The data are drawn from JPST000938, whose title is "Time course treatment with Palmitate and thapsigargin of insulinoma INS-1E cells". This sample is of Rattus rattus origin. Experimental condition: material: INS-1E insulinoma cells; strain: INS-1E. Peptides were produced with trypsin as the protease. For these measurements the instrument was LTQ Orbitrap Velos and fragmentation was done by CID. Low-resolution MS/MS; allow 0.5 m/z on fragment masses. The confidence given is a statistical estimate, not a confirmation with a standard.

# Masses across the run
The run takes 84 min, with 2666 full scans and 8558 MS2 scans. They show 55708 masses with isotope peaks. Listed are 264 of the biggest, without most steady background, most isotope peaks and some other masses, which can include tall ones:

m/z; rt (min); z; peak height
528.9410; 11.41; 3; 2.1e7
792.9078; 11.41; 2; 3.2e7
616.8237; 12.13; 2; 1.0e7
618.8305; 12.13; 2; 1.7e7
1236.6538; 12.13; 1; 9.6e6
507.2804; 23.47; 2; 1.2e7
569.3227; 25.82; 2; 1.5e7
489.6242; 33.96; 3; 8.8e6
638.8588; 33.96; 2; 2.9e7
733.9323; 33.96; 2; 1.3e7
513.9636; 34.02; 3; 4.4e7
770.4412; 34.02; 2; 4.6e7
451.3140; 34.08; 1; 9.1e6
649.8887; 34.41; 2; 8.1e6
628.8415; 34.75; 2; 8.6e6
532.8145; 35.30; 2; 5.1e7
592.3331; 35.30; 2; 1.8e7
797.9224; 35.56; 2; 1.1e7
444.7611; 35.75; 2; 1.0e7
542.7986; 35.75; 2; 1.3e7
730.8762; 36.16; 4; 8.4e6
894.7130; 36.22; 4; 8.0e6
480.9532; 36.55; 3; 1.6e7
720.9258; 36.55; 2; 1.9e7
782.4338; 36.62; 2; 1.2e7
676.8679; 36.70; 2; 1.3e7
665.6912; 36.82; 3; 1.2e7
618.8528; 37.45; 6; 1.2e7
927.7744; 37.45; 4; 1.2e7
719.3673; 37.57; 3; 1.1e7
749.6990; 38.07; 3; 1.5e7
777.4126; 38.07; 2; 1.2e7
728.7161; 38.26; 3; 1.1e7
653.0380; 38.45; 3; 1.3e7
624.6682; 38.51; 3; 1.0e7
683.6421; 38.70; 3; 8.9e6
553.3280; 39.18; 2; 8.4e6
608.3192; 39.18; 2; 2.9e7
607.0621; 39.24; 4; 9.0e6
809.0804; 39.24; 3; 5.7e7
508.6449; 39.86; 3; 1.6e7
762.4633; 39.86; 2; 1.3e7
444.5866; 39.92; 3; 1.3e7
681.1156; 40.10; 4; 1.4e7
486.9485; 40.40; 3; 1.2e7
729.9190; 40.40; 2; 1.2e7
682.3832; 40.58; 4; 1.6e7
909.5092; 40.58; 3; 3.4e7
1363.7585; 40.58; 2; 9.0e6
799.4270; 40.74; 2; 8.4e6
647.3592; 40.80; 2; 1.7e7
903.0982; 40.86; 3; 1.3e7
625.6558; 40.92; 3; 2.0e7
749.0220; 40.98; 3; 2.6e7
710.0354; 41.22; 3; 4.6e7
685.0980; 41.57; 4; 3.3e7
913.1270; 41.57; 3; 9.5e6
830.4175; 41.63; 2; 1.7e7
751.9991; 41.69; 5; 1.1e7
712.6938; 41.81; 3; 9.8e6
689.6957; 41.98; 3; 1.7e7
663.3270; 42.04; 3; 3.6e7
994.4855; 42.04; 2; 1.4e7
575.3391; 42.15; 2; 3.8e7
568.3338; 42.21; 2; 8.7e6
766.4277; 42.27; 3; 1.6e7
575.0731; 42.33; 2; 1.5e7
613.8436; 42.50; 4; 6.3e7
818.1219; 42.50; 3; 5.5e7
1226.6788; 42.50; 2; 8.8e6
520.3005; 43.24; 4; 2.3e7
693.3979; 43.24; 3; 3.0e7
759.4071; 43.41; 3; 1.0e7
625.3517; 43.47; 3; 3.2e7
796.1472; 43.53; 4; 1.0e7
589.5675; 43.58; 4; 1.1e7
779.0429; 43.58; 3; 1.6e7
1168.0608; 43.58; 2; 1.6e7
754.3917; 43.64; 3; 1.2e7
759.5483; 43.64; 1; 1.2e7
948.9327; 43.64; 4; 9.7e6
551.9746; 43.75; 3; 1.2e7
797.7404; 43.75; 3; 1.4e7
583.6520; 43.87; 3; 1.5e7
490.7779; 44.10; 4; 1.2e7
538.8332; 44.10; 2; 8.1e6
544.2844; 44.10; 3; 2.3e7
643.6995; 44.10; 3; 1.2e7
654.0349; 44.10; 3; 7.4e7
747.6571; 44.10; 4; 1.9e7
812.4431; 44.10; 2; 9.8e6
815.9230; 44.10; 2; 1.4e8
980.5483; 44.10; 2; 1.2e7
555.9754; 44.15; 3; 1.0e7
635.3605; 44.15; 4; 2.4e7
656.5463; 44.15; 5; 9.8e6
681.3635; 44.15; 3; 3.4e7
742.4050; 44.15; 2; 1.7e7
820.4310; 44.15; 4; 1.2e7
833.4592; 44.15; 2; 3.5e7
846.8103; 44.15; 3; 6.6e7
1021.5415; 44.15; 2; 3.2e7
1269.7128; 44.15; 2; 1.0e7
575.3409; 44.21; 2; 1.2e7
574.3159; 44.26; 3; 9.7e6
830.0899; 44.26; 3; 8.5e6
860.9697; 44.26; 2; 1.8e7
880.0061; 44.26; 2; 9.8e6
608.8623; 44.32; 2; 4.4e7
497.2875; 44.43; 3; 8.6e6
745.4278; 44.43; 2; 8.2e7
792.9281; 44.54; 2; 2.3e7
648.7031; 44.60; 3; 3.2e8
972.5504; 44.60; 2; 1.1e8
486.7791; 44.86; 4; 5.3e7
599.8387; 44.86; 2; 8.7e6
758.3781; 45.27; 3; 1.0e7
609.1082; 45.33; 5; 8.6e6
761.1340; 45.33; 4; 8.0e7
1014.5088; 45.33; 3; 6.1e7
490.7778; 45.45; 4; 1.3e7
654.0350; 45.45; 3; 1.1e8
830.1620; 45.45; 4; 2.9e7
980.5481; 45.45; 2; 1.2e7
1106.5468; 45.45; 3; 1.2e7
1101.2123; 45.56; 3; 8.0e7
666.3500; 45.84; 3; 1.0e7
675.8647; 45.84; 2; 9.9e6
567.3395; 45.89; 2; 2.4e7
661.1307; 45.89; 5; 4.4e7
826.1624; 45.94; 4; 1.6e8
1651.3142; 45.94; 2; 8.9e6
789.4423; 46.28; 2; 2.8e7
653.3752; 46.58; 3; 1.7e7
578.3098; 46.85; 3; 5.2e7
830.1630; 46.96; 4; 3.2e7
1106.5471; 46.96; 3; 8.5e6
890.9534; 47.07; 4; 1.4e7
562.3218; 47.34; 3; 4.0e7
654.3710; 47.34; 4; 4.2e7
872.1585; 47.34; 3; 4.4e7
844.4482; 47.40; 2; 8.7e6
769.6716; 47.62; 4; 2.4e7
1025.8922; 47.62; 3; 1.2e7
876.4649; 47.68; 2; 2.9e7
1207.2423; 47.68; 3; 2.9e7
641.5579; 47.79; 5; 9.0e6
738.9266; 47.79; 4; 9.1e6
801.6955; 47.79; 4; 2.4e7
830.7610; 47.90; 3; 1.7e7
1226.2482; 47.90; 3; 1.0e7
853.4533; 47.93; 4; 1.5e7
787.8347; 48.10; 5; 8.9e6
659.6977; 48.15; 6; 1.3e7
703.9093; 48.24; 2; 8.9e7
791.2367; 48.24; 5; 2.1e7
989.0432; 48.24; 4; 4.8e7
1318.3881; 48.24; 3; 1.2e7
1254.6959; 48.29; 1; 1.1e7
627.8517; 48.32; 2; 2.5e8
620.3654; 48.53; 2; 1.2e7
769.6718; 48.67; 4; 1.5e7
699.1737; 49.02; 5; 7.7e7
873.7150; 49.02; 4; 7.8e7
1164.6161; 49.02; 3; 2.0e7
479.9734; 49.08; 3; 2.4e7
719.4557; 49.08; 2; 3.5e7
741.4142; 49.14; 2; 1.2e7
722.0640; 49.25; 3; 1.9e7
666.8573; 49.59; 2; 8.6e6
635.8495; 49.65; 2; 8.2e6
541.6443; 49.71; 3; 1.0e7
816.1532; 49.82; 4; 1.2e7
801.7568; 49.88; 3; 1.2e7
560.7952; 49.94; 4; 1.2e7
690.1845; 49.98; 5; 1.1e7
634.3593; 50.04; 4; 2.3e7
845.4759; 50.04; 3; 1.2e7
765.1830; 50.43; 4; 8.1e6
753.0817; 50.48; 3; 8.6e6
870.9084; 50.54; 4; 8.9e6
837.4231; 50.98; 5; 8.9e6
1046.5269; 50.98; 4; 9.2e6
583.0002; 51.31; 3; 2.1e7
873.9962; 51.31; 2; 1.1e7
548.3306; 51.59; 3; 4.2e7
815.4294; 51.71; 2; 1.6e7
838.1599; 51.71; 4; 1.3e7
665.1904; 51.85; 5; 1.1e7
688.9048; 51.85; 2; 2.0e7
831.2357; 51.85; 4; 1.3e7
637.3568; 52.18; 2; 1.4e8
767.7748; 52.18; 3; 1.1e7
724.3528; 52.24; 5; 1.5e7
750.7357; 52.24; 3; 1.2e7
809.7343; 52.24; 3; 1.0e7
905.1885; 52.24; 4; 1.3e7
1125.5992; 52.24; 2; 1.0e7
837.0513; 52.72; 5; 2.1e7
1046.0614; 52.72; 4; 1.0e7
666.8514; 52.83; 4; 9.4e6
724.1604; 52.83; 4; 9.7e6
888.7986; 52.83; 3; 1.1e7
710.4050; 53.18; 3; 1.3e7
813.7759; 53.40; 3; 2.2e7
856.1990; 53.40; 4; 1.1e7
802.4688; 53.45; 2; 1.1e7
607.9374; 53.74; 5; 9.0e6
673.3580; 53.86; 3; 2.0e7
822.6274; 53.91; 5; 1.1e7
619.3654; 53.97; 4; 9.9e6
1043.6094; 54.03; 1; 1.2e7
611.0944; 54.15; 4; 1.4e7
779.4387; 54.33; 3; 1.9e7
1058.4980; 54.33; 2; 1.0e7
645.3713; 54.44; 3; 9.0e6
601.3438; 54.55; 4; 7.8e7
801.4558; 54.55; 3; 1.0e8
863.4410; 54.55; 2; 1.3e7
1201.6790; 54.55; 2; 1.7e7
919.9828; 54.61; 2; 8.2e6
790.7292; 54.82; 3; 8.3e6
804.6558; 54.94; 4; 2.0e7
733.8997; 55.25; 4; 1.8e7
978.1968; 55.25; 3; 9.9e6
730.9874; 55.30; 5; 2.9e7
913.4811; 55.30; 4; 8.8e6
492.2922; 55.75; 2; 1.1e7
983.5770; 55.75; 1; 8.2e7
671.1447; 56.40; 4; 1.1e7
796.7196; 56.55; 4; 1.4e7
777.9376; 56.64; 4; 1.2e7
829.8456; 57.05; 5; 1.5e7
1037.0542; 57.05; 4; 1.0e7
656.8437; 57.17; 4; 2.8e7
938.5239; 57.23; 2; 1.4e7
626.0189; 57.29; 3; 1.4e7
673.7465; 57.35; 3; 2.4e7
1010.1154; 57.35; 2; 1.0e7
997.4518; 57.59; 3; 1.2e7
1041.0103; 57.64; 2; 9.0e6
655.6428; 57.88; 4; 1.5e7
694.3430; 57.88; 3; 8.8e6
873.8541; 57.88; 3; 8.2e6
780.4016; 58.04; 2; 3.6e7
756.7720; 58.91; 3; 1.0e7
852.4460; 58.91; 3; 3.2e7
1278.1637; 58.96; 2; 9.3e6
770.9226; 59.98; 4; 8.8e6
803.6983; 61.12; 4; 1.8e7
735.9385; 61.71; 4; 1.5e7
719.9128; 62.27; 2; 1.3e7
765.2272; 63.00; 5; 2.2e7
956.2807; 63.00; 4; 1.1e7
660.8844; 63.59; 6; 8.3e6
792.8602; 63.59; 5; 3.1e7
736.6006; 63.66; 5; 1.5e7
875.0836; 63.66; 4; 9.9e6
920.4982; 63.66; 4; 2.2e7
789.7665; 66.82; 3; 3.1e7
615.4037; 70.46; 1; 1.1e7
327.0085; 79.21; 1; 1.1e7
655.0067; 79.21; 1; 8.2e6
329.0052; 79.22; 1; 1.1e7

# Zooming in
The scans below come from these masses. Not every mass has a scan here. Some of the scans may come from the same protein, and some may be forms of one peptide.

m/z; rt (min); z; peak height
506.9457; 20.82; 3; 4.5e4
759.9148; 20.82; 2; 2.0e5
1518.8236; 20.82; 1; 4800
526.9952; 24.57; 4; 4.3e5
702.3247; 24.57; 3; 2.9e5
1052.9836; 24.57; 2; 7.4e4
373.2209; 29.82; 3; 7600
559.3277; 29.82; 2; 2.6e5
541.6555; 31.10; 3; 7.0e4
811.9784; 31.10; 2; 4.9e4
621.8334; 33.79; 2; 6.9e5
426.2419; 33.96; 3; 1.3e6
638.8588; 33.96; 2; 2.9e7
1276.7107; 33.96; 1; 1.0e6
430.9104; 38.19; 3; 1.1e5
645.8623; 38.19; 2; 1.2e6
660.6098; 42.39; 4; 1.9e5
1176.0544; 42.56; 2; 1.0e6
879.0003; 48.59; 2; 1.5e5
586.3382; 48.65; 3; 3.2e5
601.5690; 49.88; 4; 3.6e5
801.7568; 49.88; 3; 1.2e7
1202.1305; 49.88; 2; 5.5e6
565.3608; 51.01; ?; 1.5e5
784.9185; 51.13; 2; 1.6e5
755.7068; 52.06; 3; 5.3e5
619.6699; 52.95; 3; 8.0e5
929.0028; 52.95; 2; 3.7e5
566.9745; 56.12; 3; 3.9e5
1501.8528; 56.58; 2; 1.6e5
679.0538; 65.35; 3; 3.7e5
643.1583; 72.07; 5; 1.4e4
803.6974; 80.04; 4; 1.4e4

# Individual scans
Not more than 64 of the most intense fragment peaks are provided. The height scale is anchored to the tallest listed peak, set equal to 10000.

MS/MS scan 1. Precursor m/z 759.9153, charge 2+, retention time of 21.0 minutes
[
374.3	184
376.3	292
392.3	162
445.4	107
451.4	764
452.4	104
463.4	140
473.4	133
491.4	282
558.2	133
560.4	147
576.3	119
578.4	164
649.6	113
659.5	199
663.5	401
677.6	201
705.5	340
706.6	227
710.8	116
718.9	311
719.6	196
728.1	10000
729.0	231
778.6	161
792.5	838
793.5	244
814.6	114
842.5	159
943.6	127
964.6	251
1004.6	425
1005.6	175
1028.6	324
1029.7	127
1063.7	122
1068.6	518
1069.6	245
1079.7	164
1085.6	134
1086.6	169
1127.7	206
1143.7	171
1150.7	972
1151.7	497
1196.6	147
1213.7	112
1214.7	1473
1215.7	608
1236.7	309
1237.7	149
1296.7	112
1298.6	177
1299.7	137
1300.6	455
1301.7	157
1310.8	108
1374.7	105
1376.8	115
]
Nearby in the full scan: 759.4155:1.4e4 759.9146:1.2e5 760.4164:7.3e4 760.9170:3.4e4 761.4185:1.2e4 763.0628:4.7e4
Interpretation: (itraq8)-SVSVDM(ox)EK(itraq8), probability 90%
From: Dystonin (Dst, A0A8I5ZQD4, Rattus norvegicus)
Fragment assignments:
ion	m/z
y1	451.4
y6	1028.6
y7	1127.7
b2	491.4
b4	677.6
b5	792.5
b7	1068.6
y1 iso1	452.4
b5 iso1	793.5
y6 iso1	1029.7
b7 iso1	1069.6

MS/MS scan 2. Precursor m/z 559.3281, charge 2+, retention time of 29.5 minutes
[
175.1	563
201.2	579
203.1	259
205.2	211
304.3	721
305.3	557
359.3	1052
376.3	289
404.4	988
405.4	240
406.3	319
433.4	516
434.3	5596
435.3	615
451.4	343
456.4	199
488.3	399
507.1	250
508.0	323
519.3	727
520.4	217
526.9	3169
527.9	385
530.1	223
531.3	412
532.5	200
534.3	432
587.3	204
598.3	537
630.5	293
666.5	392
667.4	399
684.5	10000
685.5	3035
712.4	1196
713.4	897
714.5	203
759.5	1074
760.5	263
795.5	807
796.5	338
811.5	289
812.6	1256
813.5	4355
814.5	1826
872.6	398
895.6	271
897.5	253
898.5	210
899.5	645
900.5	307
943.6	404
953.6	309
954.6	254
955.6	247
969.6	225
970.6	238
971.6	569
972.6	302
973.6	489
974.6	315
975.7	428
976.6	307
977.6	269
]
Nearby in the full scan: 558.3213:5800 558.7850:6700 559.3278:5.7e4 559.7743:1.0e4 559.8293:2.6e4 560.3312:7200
Interpretation: (itraq8)-EPVELAR, probability 99%
From: NAD(+) hydrolase SARM1 (Sarm1, D3ZUM2, Rattus norvegicus)
Fragment assignments:
ion	m/z
y1	175.1
y3	359.3
y4	488.3
y5	587.3
y6	684.5
b1	434.3
b2	531.3
b3	630.5
b4	759.5
b5	872.6
b6	943.6
y6-H2O	666.5
y6-NH3	667.4
a1	406.3
b1 iso1	435.3
y6 iso1	685.5
b4 iso1	760.5

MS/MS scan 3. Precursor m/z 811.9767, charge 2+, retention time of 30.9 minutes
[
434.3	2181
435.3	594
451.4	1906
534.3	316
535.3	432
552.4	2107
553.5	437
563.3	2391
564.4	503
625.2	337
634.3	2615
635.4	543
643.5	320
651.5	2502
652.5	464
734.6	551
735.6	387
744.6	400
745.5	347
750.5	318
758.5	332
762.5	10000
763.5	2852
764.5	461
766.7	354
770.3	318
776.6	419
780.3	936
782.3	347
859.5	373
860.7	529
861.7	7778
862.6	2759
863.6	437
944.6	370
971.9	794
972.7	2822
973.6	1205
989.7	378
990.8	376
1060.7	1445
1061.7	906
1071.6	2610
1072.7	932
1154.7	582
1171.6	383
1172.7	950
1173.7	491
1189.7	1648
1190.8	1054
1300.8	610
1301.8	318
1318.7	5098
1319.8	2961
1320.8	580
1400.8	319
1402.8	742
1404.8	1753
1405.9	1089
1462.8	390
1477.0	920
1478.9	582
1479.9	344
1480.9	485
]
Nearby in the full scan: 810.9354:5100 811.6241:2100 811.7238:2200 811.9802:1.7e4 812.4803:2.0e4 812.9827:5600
Interpretation: (itraq8)-EEAQPIVTK(itraq8), probability 99%
From: Heterogeneous nuclear ribonucleoprotein U-like protein 2 (Hnrnpul2, A6HZV0, Rattus norvegicus)
Fragment assignments:
ion	m/z
y1	451.4
y2	552.4
y3	651.5
y5	861.7
y6	989.7
y7	1060.7
y8	1189.7
b1	434.3
b2	563.3
b3	634.3
b4	762.5
b5	859.5
b7	1071.6
b8	1172.7
y2-H2O	534.3
y8-H2O	1171.6
b8-H2O	1154.7
a6	944.6
b6 or y6-NH3	972.7
b1 iso1	435.3
y2 iso1	553.5
b2 iso1	564.4
b3 iso1	635.4
y3 iso1	652.5
b4 iso1	763.5
y5 iso1	862.6
y7 iso1	1061.7
b7 iso1	1072.7
b8 iso1	1173.7
y8 iso1	1190.8

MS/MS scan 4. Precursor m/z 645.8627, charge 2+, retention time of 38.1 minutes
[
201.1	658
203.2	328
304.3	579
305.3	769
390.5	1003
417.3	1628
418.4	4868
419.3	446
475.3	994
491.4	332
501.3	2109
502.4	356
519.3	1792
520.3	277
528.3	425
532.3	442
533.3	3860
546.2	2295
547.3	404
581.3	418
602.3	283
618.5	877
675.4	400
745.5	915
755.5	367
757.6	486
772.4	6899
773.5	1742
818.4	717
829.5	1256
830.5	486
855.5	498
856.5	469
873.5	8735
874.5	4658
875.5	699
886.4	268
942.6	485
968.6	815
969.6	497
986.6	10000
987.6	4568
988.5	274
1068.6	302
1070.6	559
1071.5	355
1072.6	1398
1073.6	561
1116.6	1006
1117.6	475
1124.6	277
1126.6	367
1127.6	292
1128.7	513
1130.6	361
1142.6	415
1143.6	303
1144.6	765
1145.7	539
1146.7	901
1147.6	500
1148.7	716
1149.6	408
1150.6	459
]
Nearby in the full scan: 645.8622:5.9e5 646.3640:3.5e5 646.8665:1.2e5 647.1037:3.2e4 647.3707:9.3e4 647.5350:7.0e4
Interpretation: (itraq8)-LTPEEIER, probability 99%
From: Endoplasmic reticulum chaperone BiP (Hspa5, P06761, Rattus norvegicus)
Fragment assignments:
ion	m/z
y2	304.3
y3	417.3
y4	546.2
y5	675.4
y6	772.4
y7	873.5
b1	418.4
b2	519.3
b4	745.5
b7	1116.6
y4-H2O	528.3
y6-NH3	755.5
y7-H2O	855.5
b2-H2O	501.3
a1	390.5
a2	491.4
b1 iso1	419.3
b2 iso1	520.3
y4 iso1	547.3
y6 iso1	773.5
b7 iso1	1117.6

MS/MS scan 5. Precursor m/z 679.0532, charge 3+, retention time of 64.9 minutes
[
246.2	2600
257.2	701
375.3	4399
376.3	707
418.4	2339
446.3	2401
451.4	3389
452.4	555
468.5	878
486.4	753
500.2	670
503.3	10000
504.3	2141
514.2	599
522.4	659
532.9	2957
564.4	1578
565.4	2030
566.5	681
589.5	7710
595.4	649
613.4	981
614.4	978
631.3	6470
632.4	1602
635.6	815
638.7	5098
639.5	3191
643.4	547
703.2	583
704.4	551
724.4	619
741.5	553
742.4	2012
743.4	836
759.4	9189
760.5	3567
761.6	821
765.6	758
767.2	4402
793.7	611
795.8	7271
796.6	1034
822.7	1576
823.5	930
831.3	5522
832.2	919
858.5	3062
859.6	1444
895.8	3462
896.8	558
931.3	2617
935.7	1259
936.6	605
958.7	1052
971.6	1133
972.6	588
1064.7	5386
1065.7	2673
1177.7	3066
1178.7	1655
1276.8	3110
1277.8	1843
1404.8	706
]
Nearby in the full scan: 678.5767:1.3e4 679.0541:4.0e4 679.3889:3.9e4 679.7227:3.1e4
Interpretation: (itraq8)-LFLSGLELVQQGAEAR, probability 99%
From: non-specific serine/threonine protein kinase (Tp53rkb, D3ZCD7, Rattus norvegicus)
Fragment assignments:
ion	m/z
y2	246.2
y3	375.3
y4	446.3
y5	503.3
y6	631.3
y7	759.4
y8	858.5
y9	971.6
y9++	486.4
b1	418.4
b2	565.4
b4	765.6
b6	935.7
b6++	468.5
b7	1064.7
b7++	532.9
b8	1177.7
b8++	589.5
b9	1276.8
b9++	638.7
b10	1404.8
b10++	703.2
b11++	767.2
b12++	795.8
b13++	831.3
b14++	895.8
b15++	931.3
y6-H2O	613.4
y7-H2O	741.5
y7-NH3	742.4
y3 iso1	376.3
y5 iso1	504.3
b2 iso1	566.5
y6 iso1	632.4
y7-NH3 iso1	743.4
y7 iso1	760.5
y8 iso1	859.6
b6 iso1	936.6
y9 iso1	972.6
b7 iso1	1065.7
b8 iso1	1178.7
b9 iso1	1277.8

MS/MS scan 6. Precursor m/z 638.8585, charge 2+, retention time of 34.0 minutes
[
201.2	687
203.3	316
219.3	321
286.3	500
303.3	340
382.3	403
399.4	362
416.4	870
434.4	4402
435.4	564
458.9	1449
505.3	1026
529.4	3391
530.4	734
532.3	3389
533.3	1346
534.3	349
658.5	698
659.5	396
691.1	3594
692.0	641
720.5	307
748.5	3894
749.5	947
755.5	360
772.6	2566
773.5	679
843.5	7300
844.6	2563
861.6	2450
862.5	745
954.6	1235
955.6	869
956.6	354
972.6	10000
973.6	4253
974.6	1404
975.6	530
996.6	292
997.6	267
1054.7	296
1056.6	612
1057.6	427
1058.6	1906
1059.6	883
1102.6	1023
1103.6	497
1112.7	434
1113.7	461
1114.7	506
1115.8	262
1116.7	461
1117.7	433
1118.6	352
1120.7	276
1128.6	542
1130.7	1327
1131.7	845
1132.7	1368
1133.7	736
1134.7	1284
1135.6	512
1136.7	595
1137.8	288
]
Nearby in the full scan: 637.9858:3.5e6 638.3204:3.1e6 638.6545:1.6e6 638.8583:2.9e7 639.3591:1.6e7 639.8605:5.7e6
Interpretation: (itraq8)-EANEILQR, probability 99%
From: Inosine-5'-monophosphate dehydrogenase 2 (Impdh2, E9PU28, Rattus norvegicus) (or a close relative)
Fragment assignments:
ion	m/z
y2	303.3
y3	416.4
y4	529.4
y5	658.5
y6	772.6
y7	843.5
b1	434.4
b2	505.3
b4	748.5
b5	861.6
b7	1102.6
y2-NH3	286.3
y3-NH3	399.4
y6-NH3	755.5
a4	720.5
b1 iso1	435.4
y4 iso1	530.4
y5 iso1	659.5
b4 iso1	749.5
y6 iso1	773.5
b5 iso1	862.5
b7 iso1	1103.6

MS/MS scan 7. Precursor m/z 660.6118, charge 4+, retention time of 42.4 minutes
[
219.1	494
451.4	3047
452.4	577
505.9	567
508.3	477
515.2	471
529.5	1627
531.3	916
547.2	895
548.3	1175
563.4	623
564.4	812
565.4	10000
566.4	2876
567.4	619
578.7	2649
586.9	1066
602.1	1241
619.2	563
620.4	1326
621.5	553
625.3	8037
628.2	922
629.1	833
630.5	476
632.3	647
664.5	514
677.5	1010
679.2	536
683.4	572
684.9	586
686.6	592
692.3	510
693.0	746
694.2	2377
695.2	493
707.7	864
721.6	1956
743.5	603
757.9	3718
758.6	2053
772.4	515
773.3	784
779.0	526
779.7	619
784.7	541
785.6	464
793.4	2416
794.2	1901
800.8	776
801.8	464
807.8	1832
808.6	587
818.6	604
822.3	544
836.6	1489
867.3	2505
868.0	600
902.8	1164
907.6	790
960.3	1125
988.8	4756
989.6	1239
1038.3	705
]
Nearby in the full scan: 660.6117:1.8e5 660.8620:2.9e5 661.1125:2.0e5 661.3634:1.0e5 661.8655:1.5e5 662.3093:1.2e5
Interpretation: (itraq8)-TVDGPRELTLQAM(ox)ADGVNK(itraq8), probability 99%
From: Neuroendocrine convertase 2 (Pcsk2, P28841, Rattus norvegicus)
Fragment assignments:
ion	m/z
y1	451.4
y2	565.4
y3	664.5
y4	721.6
y5	836.6
y6	907.6
y8++	563.4
b3	620.4
b4	677.5
b8++	586.9
b10++	694.2
b11++	757.9
b12++	793.4
b13++	867.3
b14++	902.8
b15++	960.3
b16++	988.8
b17++	1038.3
y2-NH3	548.3
y1 iso1	452.4
y2 iso1	566.4
b3 iso1	621.5

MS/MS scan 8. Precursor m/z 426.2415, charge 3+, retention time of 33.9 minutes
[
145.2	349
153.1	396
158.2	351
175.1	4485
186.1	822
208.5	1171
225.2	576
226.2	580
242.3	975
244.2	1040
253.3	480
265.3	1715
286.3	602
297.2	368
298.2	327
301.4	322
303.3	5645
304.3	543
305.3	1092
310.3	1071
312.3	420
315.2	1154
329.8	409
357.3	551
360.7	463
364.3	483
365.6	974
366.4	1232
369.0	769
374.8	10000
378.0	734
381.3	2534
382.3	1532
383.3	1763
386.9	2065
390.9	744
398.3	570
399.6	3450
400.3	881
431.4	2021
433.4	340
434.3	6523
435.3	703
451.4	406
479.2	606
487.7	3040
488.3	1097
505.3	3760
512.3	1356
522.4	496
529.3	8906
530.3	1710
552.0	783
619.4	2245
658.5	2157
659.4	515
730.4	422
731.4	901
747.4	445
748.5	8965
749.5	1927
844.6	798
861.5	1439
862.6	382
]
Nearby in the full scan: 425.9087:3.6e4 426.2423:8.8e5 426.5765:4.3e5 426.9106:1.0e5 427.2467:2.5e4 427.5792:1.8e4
The same neutral mass as scan 6, in a different charge state and at about the same time. Shared peaks include that scan's b1, b2, b4, b5, y2, y4 and y5.
Interpretation: (itraq8)-EANEILQR, probability 99%
From: Inosine-5'-monophosphate dehydrogenase 2 (Impdh2, E9PU28, Rattus norvegicus) (or a close relative)
Fragment assignments:
ion	m/z
y1	175.1
y2	303.3
y4	529.3
y4++	265.3
y5	658.5
y5++	329.8
y6++	386.9
b1	434.3
b2	505.3
b3	619.4
b3++	310.3
b4	748.5
b4++	374.8
b5	861.5
b5++	431.4
b6++	487.7
b7++	552.0
y1-NH3	158.2
y2-NH3	286.3
y3-H2O	398.3
b4-H2O	730.4
b4-NH3	731.4
b1 iso1	435.3
y4 iso1	530.3
y5 iso1	659.4
b4 iso1	749.5
b5 iso1	862.6

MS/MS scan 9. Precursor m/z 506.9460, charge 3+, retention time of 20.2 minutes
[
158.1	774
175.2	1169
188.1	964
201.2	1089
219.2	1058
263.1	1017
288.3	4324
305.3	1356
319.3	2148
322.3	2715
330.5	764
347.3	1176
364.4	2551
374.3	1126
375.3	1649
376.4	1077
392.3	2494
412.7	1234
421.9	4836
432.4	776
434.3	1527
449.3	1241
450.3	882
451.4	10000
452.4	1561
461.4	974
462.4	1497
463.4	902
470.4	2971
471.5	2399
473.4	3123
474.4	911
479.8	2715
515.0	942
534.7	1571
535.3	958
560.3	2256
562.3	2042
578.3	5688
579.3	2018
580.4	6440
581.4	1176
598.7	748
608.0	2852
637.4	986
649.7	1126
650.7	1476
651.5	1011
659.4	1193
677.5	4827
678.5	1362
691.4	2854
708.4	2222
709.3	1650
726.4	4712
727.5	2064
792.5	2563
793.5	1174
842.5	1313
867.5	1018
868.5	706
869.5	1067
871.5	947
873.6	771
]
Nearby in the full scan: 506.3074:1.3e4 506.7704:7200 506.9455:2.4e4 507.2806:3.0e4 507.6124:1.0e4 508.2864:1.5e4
The same neutral mass as scan 1, in a different charge state. Shared peaks include that scan's b4, b5 and y1.
Interpretation: (itraq8)-SVSVDM(ox)EK(itraq8), probability 99%
From: Dystonin (Dst, A0A8I5ZQD4, Rattus norvegicus)
Fragment assignments:
ion	m/z
y1	451.4
y2	580.4
y3	727.5
y4	842.5
y4++	421.9
y6++	515.0
b1	392.3
b3	578.3
b4	677.5
b5	792.5
b6++	470.4
y1-NH3	434.3
y2-H2O	562.3
b2-H2O	473.4
b4-H2O	659.4
b4-H2O++	330.5
b6-H2O++	461.4
y3++ or a1	364.4
y1 iso1	452.4
b2-H2O iso1	474.4
b3 iso1	579.3
y2 iso1	581.4
b4 iso1	678.5
b5 iso1	793.5

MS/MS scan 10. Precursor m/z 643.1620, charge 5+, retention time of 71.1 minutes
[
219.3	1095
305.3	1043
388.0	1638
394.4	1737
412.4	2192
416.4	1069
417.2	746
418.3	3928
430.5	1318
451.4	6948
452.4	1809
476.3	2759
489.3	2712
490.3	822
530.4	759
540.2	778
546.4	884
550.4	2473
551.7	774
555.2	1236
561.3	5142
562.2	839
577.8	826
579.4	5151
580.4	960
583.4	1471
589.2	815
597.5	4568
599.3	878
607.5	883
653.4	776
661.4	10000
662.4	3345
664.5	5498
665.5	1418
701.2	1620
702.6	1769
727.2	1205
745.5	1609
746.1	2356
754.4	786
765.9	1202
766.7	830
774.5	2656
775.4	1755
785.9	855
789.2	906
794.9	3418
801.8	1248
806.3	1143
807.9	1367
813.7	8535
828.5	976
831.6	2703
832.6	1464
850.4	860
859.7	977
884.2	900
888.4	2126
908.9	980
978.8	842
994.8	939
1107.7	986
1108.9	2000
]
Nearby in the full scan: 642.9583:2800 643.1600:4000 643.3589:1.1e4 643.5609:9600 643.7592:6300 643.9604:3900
Interpretation: (itraq8)-LAGDLGFEFFEASAK(itraq8)ENINVK(itraq8), probability 99%
From: GTP-binding protein Rab-3D (Rab3d, Q63942, Rattus norvegicus)
Fragment assignments:
ion	m/z
y1	451.4
y2	550.4
y3	664.5
y7++	727.2
y9++	806.3
y10+++	561.3
y12+++	653.4
y15+++	794.9
y16+++	813.7
y19+++	908.9
b1	418.3
b2	489.3
b3	546.4
b4	661.4
b5	774.5
b6	831.6
b8	1107.7
b11++	765.9
y1 iso1	452.4
b2 iso1	490.3
b4 iso1	662.4
y3 iso1	665.5
b6 iso1	832.6

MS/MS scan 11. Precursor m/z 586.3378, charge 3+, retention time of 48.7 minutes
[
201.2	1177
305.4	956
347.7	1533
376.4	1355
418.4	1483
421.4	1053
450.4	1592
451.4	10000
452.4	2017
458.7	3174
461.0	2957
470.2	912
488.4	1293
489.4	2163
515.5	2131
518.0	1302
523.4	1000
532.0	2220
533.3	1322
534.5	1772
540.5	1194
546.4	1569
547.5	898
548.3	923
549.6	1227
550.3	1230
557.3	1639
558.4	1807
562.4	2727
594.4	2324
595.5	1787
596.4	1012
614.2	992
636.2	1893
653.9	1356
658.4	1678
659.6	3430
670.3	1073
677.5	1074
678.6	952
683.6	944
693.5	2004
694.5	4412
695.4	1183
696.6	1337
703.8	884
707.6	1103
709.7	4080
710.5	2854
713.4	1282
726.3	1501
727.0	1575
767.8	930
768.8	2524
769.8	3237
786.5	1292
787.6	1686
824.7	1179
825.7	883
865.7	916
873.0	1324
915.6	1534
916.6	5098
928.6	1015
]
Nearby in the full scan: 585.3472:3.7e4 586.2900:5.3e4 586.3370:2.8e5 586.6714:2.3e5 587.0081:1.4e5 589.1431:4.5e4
Interpretation: (itraq8)-LAGIQEFQDK(itraq8), probability 99%
From: Synaptojanin-1 (Synj1, Q62910, Rattus norvegicus)
Fragment assignments:
ion	m/z
y1	451.4
y3	694.5
y4++	421.4
b1	418.4
b2	489.4
b3	546.4
b4	659.6
b5	787.6
b6	916.6
b6++	458.7
b9++	653.9
y3-NH3	677.5
y1 iso1	452.4
y3 iso1	695.4

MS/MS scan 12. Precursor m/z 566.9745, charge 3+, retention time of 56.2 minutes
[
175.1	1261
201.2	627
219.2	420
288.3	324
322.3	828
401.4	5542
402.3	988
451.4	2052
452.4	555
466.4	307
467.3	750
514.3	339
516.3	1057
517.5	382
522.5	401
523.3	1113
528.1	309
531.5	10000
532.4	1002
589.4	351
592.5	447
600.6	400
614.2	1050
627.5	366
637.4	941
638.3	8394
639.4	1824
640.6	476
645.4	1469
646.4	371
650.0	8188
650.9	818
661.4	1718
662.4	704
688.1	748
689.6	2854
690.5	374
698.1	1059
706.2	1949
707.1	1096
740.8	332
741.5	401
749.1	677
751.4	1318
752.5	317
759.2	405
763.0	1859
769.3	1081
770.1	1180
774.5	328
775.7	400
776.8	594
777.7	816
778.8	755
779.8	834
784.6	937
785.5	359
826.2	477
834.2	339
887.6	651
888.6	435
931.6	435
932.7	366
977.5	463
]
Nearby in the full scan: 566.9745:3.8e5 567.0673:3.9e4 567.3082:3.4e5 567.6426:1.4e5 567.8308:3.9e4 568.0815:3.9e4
Interpretation: (itraq8)-W(diox)DLFREDLLR, probability 90%
From: Protein O-glucosyltransferase 1 (Poglut1, G3V9D0, Rattus norvegicus)
Fragment assignments:
ion	m/z
y1	175.1
y2	288.3
y3++	201.2
y4	516.3
y5	645.4
y8++	531.5
b1	523.3
b2	638.3
b3	751.4
b6++	592.5
b7++	650.0
b8++	706.2
b9++	763.0
y3 or y6++	401.4
y4 iso1	517.5
b2 iso1	639.4
y5 iso1	646.4
b3 iso1	752.5

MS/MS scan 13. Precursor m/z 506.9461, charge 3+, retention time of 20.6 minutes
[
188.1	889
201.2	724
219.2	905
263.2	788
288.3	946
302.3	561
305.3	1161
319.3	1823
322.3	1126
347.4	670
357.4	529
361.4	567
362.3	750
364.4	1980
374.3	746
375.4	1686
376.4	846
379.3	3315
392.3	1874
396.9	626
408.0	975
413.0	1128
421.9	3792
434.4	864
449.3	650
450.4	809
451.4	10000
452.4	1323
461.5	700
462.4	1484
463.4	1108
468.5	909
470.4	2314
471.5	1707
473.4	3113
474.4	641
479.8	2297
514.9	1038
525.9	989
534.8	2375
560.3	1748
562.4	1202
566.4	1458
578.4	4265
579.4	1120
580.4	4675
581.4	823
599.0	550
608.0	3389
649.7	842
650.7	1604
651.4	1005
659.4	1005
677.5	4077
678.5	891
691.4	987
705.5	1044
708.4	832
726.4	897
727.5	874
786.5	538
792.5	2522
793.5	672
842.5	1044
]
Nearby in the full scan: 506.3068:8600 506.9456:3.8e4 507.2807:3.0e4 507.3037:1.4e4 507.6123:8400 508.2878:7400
The same precursor as scan 9 and at about the same time. The peaks in common include that scan's b5, b6++, y1, y2, y3, y4, y4++ and y6++.
Interpretation: (itraq8)-SVSVDM(ox)EK(itraq8), probability 99%
From: Dystonin (Dst, A0A8I5ZQD4, Rattus norvegicus)
Fragment assignments:
ion	m/z
y1	451.4
y2	580.4
y3	727.5
y4	842.5
y4++	421.9
y6++	514.9
b1	392.3
b3	578.4
b4	677.5
b5	792.5
b5++	396.9
b6++	470.4
b7++	534.8
y1-NH3	434.4
y2-H2O	562.4
b2-H2O	473.4
b4-H2O	659.4
b6-H2O++	461.5
b7-H2O++	525.9
y3++ or a1	364.4
y1 iso1	452.4
b2-H2O iso1	474.4
b3 iso1	579.4
y2 iso1	581.4
b4 iso1	678.5
b5 iso1	793.5

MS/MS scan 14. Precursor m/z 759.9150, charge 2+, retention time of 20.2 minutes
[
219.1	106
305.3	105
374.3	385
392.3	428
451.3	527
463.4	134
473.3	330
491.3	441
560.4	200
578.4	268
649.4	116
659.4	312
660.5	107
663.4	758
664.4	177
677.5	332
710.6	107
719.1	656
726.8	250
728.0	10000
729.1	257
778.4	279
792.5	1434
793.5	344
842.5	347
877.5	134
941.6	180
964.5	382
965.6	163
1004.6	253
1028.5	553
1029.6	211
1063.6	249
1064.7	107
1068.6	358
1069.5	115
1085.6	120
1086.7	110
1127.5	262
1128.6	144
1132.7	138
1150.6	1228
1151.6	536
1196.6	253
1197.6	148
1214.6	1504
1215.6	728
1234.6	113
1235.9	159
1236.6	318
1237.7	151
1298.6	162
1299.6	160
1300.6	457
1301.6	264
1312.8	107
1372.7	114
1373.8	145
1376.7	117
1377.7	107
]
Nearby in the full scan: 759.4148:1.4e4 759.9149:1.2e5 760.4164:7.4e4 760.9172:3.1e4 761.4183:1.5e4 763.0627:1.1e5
Same precursor as scan 1. Shared peaks include scan 1's b2, b4, b5, b7, y1, y6 and y7.
Interpretation: (itraq8)-SVSVDM(ox)EK(itraq8), probability 99%
From: Dystonin (Dst, A0A8I5ZQD4, Rattus norvegicus)
Fragment assignments:
ion	m/z
y1	451.3
y4	842.5
y6	1028.5
y7	1127.5
b1	392.3
b2	491.3
b3	578.4
b4	677.5
b5	792.5
b7	1068.6
b2-H2O	473.3
b3-H2O	560.4
b4-H2O	659.4
b4-H2O iso1	660.5
b5 iso1	793.5
y6 iso1	1029.6
b7 iso1	1069.5
y7 iso1	1128.6

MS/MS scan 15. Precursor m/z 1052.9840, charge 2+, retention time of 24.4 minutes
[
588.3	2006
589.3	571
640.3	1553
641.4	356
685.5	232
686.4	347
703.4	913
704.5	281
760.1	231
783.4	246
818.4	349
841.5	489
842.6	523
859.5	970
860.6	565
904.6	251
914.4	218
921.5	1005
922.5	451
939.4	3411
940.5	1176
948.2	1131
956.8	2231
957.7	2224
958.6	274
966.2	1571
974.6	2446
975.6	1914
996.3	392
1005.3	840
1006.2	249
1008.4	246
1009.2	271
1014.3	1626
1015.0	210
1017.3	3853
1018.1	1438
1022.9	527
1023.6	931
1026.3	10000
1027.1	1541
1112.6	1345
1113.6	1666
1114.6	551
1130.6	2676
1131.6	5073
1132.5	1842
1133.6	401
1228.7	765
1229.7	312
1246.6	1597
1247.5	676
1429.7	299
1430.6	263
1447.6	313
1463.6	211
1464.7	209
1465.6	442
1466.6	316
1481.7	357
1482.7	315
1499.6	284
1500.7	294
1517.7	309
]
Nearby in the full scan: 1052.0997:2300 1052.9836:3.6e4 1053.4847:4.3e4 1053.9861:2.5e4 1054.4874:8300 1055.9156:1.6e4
Interpretation: (itraq8)-GYDRGYDDRDYYSR, probability 99%
From: Transformer-2 protein homolog beta (Tra2b, P62997, Rattus norvegicus)
Fragment assignments:
ion	m/z
y4	588.3
y5	703.4
y6	859.5
y7	974.6
y11	1465.6
b3	640.3
b7	1131.6
b8	1246.6
b10	1517.7
b13++	966.2
y5-NH3	686.4
y6-H2O	841.5
y11-H2O	1447.6
b7-H2O	1113.6
b8-H2O	1228.7
b10-NH3	1500.7
y4 iso1	589.3
b3 iso1	641.4
y5 iso1	704.5
y6 iso1	860.6
y7 iso1	975.6
b7 iso1	1132.5
b8 iso1	1247.5
y11 iso1	1466.6

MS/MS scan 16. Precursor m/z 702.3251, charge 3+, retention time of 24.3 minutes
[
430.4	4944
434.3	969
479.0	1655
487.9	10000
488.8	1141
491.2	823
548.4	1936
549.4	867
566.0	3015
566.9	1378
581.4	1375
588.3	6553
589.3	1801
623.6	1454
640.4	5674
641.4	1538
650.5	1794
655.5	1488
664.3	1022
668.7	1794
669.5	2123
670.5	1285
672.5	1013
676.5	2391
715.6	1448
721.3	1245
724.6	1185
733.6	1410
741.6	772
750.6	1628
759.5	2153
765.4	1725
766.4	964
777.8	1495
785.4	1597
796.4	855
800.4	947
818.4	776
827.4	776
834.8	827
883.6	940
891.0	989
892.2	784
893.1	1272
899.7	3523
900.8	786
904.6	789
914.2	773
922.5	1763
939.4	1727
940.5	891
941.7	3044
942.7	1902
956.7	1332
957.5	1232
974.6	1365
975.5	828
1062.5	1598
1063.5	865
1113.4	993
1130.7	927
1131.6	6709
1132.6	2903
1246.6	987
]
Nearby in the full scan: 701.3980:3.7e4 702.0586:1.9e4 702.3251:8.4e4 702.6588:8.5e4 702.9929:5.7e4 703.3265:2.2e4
The same neutral mass as scan 15, in a different charge state and at about the same time. Shared peaks include that scan's b3, b7, b8, y4 and y7.
Interpretation: (itraq8)-GYDRGYDDRDYYSR, probability 90%
From: Transformer-2 protein homolog beta (Tra2b, P62997, Rattus norvegicus)
Fragment assignments:
ion	m/z
y4	588.3
y6++	430.4
y7	974.6
y7++	487.9
y10++	655.5
y11++	733.6
b3	640.4
b4	796.4
b7	1131.6
b7++	566.0
b8	1246.6
b10++	759.5
b12++	922.5
y4 iso1	589.3
b3 iso1	641.4
y7 iso1	975.5
b7 iso1	1132.6

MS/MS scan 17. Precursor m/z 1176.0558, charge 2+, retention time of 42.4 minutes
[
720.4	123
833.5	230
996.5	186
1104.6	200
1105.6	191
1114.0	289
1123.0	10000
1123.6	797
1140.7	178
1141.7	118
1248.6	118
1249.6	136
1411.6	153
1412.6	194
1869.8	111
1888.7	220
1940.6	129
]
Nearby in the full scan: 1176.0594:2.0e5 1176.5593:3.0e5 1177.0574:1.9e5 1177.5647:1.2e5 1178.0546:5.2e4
Interpretation: (itraq8)-ASGSLSC(cam)SSC(cam)VIWASRMTS, probability 60%
From: Ubiquitin-like 7 (Ubl7, A0A8I6AJ06, Rattus norvegicus), if the peptide is right
Fragment assignments:
ion	m/z
y17	1888.7
b5	720.4
b9-H2O	1123.6

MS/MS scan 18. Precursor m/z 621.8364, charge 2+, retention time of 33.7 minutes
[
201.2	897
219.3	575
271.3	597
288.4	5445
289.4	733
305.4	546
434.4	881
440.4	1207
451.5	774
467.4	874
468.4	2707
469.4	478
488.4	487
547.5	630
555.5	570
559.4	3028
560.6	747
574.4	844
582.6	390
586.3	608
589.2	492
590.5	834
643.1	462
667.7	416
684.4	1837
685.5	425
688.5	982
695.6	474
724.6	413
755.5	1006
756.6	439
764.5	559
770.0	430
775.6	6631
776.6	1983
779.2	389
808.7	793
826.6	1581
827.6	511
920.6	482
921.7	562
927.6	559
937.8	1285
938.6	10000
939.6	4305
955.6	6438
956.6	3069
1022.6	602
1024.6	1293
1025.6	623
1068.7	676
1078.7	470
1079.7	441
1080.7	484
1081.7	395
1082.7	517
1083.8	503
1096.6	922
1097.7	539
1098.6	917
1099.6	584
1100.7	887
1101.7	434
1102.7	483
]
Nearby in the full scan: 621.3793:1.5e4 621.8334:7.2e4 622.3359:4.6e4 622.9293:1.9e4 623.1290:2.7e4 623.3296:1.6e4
Interpretation: (itraq8)-YSEAAELR, probability 99%
From: A-kinase anchor protein 2 (Akap2, Q5U301, Rattus norvegicus)
Fragment assignments:
ion	m/z
y2	288.4
y4	488.4
y5	559.4
y6	688.5
y7	775.6
b1	468.4
b2	555.5
b3	684.4
b4	755.5
b5	826.6
b6	955.6
b7	1068.7
b5-H2O	808.7
a1	440.4
a6	927.6
b1 iso1	469.4
y5 iso1	560.6
b3 iso1	685.5
b4 iso1	756.6
y7 iso1	776.6
b5 iso1	827.6
b6 iso1	956.6

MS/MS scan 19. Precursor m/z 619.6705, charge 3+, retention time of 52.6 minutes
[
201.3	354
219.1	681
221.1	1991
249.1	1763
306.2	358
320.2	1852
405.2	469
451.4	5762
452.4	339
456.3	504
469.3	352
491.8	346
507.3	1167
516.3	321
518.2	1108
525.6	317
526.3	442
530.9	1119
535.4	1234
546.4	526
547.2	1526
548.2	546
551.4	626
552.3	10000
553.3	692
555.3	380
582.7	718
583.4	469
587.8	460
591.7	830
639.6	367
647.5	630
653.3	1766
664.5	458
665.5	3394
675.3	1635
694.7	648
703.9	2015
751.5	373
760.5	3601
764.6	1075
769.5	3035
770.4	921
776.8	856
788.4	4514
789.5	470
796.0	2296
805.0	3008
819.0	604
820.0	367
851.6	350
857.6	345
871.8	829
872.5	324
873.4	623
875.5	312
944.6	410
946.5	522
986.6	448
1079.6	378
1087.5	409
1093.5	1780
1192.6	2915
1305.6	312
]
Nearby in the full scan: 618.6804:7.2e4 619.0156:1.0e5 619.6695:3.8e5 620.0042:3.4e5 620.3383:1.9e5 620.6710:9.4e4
Interpretation: TFAPEEISAM(ox)VLTK(itraq8), probability 99%
From: Endoplasmic reticulum chaperone BiP (Hspa5, P06761, Rattus norvegicus)
Fragment assignments:
ion	m/z
y1	451.4
y2	552.3
y3	665.5
y4	764.6
y5++	456.3
y6++	491.8
y8++	591.7
y11++	769.5
y12++	805.0
b2	249.1
b3	320.2
b5	546.4
b6	675.3
b7	788.4
b8	875.5
b9	946.5
b10	1093.5
b10++	547.2
b11	1192.6
b12	1305.6
b12++	653.3
b13++	703.9
y7-H2O++	526.3
y11-H2O++	760.5
y12-H2O++	796.0
b11-H2O++	587.8
a2	221.1
a5	518.2
y7++ or y2-NH3	535.4
y1 iso1	452.4
y2 iso1	553.3
b7 iso1	789.5

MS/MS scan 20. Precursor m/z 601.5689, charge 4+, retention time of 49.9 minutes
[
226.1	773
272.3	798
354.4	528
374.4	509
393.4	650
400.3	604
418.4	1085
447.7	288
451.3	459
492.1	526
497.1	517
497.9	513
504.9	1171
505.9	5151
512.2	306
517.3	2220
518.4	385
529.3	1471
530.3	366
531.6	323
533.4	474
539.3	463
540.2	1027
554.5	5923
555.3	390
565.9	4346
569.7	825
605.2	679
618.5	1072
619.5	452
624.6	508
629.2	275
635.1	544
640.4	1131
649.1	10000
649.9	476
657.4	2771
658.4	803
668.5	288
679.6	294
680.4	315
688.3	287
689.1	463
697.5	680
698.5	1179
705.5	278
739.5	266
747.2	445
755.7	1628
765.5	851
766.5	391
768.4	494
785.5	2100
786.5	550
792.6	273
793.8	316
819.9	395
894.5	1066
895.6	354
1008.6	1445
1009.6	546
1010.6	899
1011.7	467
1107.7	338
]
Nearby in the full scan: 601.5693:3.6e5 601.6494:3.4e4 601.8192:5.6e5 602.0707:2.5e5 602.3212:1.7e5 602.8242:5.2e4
Interpretation: (itraq8)-LVTFENVTGQPQQGAEQPR, probability 99%
From: Protein transport protein Sec31A (Sec31a, Q9Z2Q1, Rattus norvegicus)
Fragment assignments:
ion	m/z
y2	272.3
y3	400.3
y4	529.3
y6	657.4
y7	785.5
y9	1010.6
y9++	505.9
y10++	569.7
y12++	649.1
y13++	698.5
y14++	755.7
y15++	819.9
b1	418.4
b2	517.3
b3	618.5
b4	765.5
b5	894.5
b6	1008.6
b6++	504.9
b7	1107.7
b7++	554.5
b10++	697.5
y7-NH3	768.4
b2 iso1	518.4
y4 iso1	530.3
b3 iso1	619.5
y6 iso1	658.4
b4 iso1	766.5
y7 iso1	786.5
b5 iso1	895.6
b6 iso1	1009.6
y9 iso1	1011.7

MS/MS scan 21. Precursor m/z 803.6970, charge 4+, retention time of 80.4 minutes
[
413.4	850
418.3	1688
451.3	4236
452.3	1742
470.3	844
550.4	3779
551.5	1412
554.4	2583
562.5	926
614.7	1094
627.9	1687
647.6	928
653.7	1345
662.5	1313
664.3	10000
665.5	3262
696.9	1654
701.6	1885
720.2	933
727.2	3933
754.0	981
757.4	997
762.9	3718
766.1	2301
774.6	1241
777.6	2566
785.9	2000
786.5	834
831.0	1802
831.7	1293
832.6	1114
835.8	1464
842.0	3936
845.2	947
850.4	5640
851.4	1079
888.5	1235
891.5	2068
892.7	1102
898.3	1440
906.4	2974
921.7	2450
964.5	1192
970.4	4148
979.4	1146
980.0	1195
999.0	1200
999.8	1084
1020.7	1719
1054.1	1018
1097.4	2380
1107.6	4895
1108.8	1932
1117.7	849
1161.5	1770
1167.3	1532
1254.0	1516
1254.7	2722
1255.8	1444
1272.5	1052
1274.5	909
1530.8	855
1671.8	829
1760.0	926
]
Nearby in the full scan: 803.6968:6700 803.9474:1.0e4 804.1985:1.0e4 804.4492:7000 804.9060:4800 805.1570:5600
Same neutral mass as scan 10, at another charge, but 9 min later. Shared peaks include that scan's b5, b8, b11++, y1, y2, y3, y7++ and y12+++.
Interpretation: (itraq8)-LAGDLGFEFFEASAK(itraq8)ENINVK(itraq8), probability 99%
From: GTP-binding protein Rab-3D (Rab3d, Q63942, Rattus norvegicus)
Fragment assignments:
ion	m/z
y1	451.3
y2	550.4
y3	664.3
y4	777.6
y5	891.5
y6	1020.7
y7++	727.2
y8++	762.9
y10++	842.0
y11++	906.4
y12++	980.0
y12+++	653.7
y14++	1117.7
b1	418.3
b5	774.6
b8	1107.6
b9	1254.7
b10++	701.6
b11	1530.8
b11++	766.1
b14	1760.0
b16++	1161.5
y1 iso1	452.3
y2 iso1	551.5
y3 iso1	665.5
y5 iso1	892.7
b8 iso1	1108.8
b9 iso1	1255.8

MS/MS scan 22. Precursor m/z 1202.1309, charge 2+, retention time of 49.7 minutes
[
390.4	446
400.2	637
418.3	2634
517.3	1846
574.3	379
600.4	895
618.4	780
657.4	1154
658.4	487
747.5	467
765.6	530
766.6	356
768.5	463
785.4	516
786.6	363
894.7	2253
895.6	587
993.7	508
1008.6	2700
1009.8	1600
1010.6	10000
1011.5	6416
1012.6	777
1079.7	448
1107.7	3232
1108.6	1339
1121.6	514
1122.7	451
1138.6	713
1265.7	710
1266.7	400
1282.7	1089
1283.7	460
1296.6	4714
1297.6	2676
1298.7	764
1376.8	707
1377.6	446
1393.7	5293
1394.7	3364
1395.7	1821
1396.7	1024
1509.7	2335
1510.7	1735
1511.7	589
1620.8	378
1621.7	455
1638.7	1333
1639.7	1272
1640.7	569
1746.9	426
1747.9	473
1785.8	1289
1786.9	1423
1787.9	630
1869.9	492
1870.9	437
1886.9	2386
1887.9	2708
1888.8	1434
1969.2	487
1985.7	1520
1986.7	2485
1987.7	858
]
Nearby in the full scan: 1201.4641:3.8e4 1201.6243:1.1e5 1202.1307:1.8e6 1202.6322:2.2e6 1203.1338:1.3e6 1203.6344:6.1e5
The same neutral mass as scan 20, in a different charge state and at about the same time. Shared peaks include that scan's b4, b5, b6, b7, y3, y6, y7 and y9.
Interpretation: (itraq8)-LVTFENVTGQPQQGAEQPR, probability 99%
From: Protein transport protein Sec31A (Sec31a, Q9Z2Q1, Rattus norvegicus)
Fragment assignments:
ion	m/z
y3	400.2
y6	657.4
y7	785.4
y9	1010.6
y10	1138.6
y12	1296.6
y13	1395.7
y14	1509.7
y15	1638.7
y16	1785.8
y17	1886.9
y18++	993.7
b1	418.3
b2	517.3
b3	618.4
b4	765.6
b5	894.7
b6	1008.6
b7	1107.7
b9	1265.7
b10	1393.7
b13	1746.9
y10-NH3	1121.6
y15-H2O	1620.8
y15-NH3	1621.7
y17-NH3	1869.9
b4-H2O	747.5
b10-NH3	1376.8
a1	390.4
a7	1079.7
b3-H2O or y5	600.4
y6 iso1	658.4
b5 iso1	895.6
y9 iso1	1011.5
b7 iso1	1108.6
y10-NH3 iso1	1122.7
b9 iso1	1266.7
y12 iso1	1297.6
b10 iso1	1394.7
y13 iso1	1396.7
y14 iso1	1510.7
y15 iso1	1639.7
b13 iso1	1747.9
y17-NH3 iso1	1870.9
y17 iso1	1887.9

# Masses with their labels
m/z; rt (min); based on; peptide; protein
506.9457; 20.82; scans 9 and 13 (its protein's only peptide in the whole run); (itraq8)-SVSVDM(ox)EK(itraq8); Dst (rests on one peptide)
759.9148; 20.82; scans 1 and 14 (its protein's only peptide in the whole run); (itraq8)-SVSVDM(ox)EK(itraq8); Dst (rests on one peptide)
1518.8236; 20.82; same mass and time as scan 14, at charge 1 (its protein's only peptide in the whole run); (itraq8)-SVSVDM(ox)EK(itraq8); Dst (rests on one peptide)
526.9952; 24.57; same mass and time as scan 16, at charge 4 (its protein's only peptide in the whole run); (itraq8)-GYDRGYDDRDYYSR; Tra2b (rests on one peptide)
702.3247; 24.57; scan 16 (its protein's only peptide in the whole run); (itraq8)-GYDRGYDDRDYYSR; Tra2b (rests on one peptide)
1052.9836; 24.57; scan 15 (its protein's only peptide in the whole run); (itraq8)-GYDRGYDDRDYYSR; Tra2b (rests on one peptide)
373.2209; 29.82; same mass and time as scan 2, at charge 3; (itraq8)-EPVELAR; Sarm1
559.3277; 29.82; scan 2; (itraq8)-EPVELAR; Sarm1
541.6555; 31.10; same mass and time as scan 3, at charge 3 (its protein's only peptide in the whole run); (itraq8)-EEAQPIVTK(itraq8); Hnrnpul2 (rests on one peptide)
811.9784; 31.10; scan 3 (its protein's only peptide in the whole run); (itraq8)-EEAQPIVTK(itraq8); Hnrnpul2 (rests on one peptide)
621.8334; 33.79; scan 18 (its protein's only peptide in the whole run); (itraq8)-YSEAAELR; Akap2 (rests on one peptide)
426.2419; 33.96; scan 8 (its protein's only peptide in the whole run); (itraq8)-EANEILQR; Impdh2 (or a close relative) (rests on one peptide)
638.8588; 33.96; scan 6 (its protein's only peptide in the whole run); (itraq8)-EANEILQR; Impdh2 (or a close relative) (rests on one peptide)
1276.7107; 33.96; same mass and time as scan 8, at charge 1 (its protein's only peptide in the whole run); (itraq8)-EANEILQR; Impdh2 (or a close relative) (rests on one peptide)
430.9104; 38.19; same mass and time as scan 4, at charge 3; (itraq8)-LTPEEIER; Hspa5
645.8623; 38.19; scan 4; (itraq8)-LTPEEIER; Hspa5
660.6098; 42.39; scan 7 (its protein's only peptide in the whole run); (itraq8)-TVDGPRELTLQAM(ox)ADGVNK(itraq8); Pcsk2 (rests on one peptide)
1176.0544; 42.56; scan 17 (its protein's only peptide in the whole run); (itraq8)-ASGSLSC(cam)SSC(cam)VIWASRMTS (uncertain); Ubl7, if the peptide is right (rests on one peptide)
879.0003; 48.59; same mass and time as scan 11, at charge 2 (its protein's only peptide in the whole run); (itraq8)-LAGIQEFQDK(itraq8); Synj1 (rests on one peptide)
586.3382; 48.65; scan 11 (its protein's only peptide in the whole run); (itraq8)-LAGIQEFQDK(itraq8); Synj1 (rests on one peptide)
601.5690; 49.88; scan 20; (itraq8)-LVTFENVTGQPQQGAEQPR; Sec31a
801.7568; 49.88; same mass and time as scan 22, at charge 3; (itraq8)-LVTFENVTGQPQQGAEQPR; Sec31a
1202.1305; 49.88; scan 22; (itraq8)-LVTFENVTGQPQQGAEQPR; Sec31a
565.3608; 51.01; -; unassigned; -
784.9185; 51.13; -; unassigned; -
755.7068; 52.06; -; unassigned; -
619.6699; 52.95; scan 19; TFAPEEISAM(ox)VLTK(itraq8); Hspa5
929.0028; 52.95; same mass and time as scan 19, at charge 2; TFAPEEISAM(ox)VLTK(itraq8); Hspa5
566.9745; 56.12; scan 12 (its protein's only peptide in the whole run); (itraq8)-W(diox)DLFREDLLR; Poglut1 (rests on one peptide)
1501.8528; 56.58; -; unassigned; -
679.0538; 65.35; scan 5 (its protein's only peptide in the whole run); (itraq8)-LFLSGLELVQQGAEAR; Tp53rkb (rests on one peptide)
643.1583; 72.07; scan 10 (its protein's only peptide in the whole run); (itraq8)-LAGDLGFEFFEASAK(itraq8)ENINVK(itraq8); Rab3d (rests on one peptide)
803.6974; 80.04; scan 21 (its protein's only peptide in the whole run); (itraq8)-LAGDLGFEFFEASAK(itraq8)ENINVK(itraq8); Rab3d (rests on one peptide)

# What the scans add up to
- Scans 4 and 19: 2 peptides of Endoplasmic reticulum chaperone BiP (Hspa5, P06761, Rattus norvegicus). These scans cover residues 139-152 and 533-540 of its 654 residues.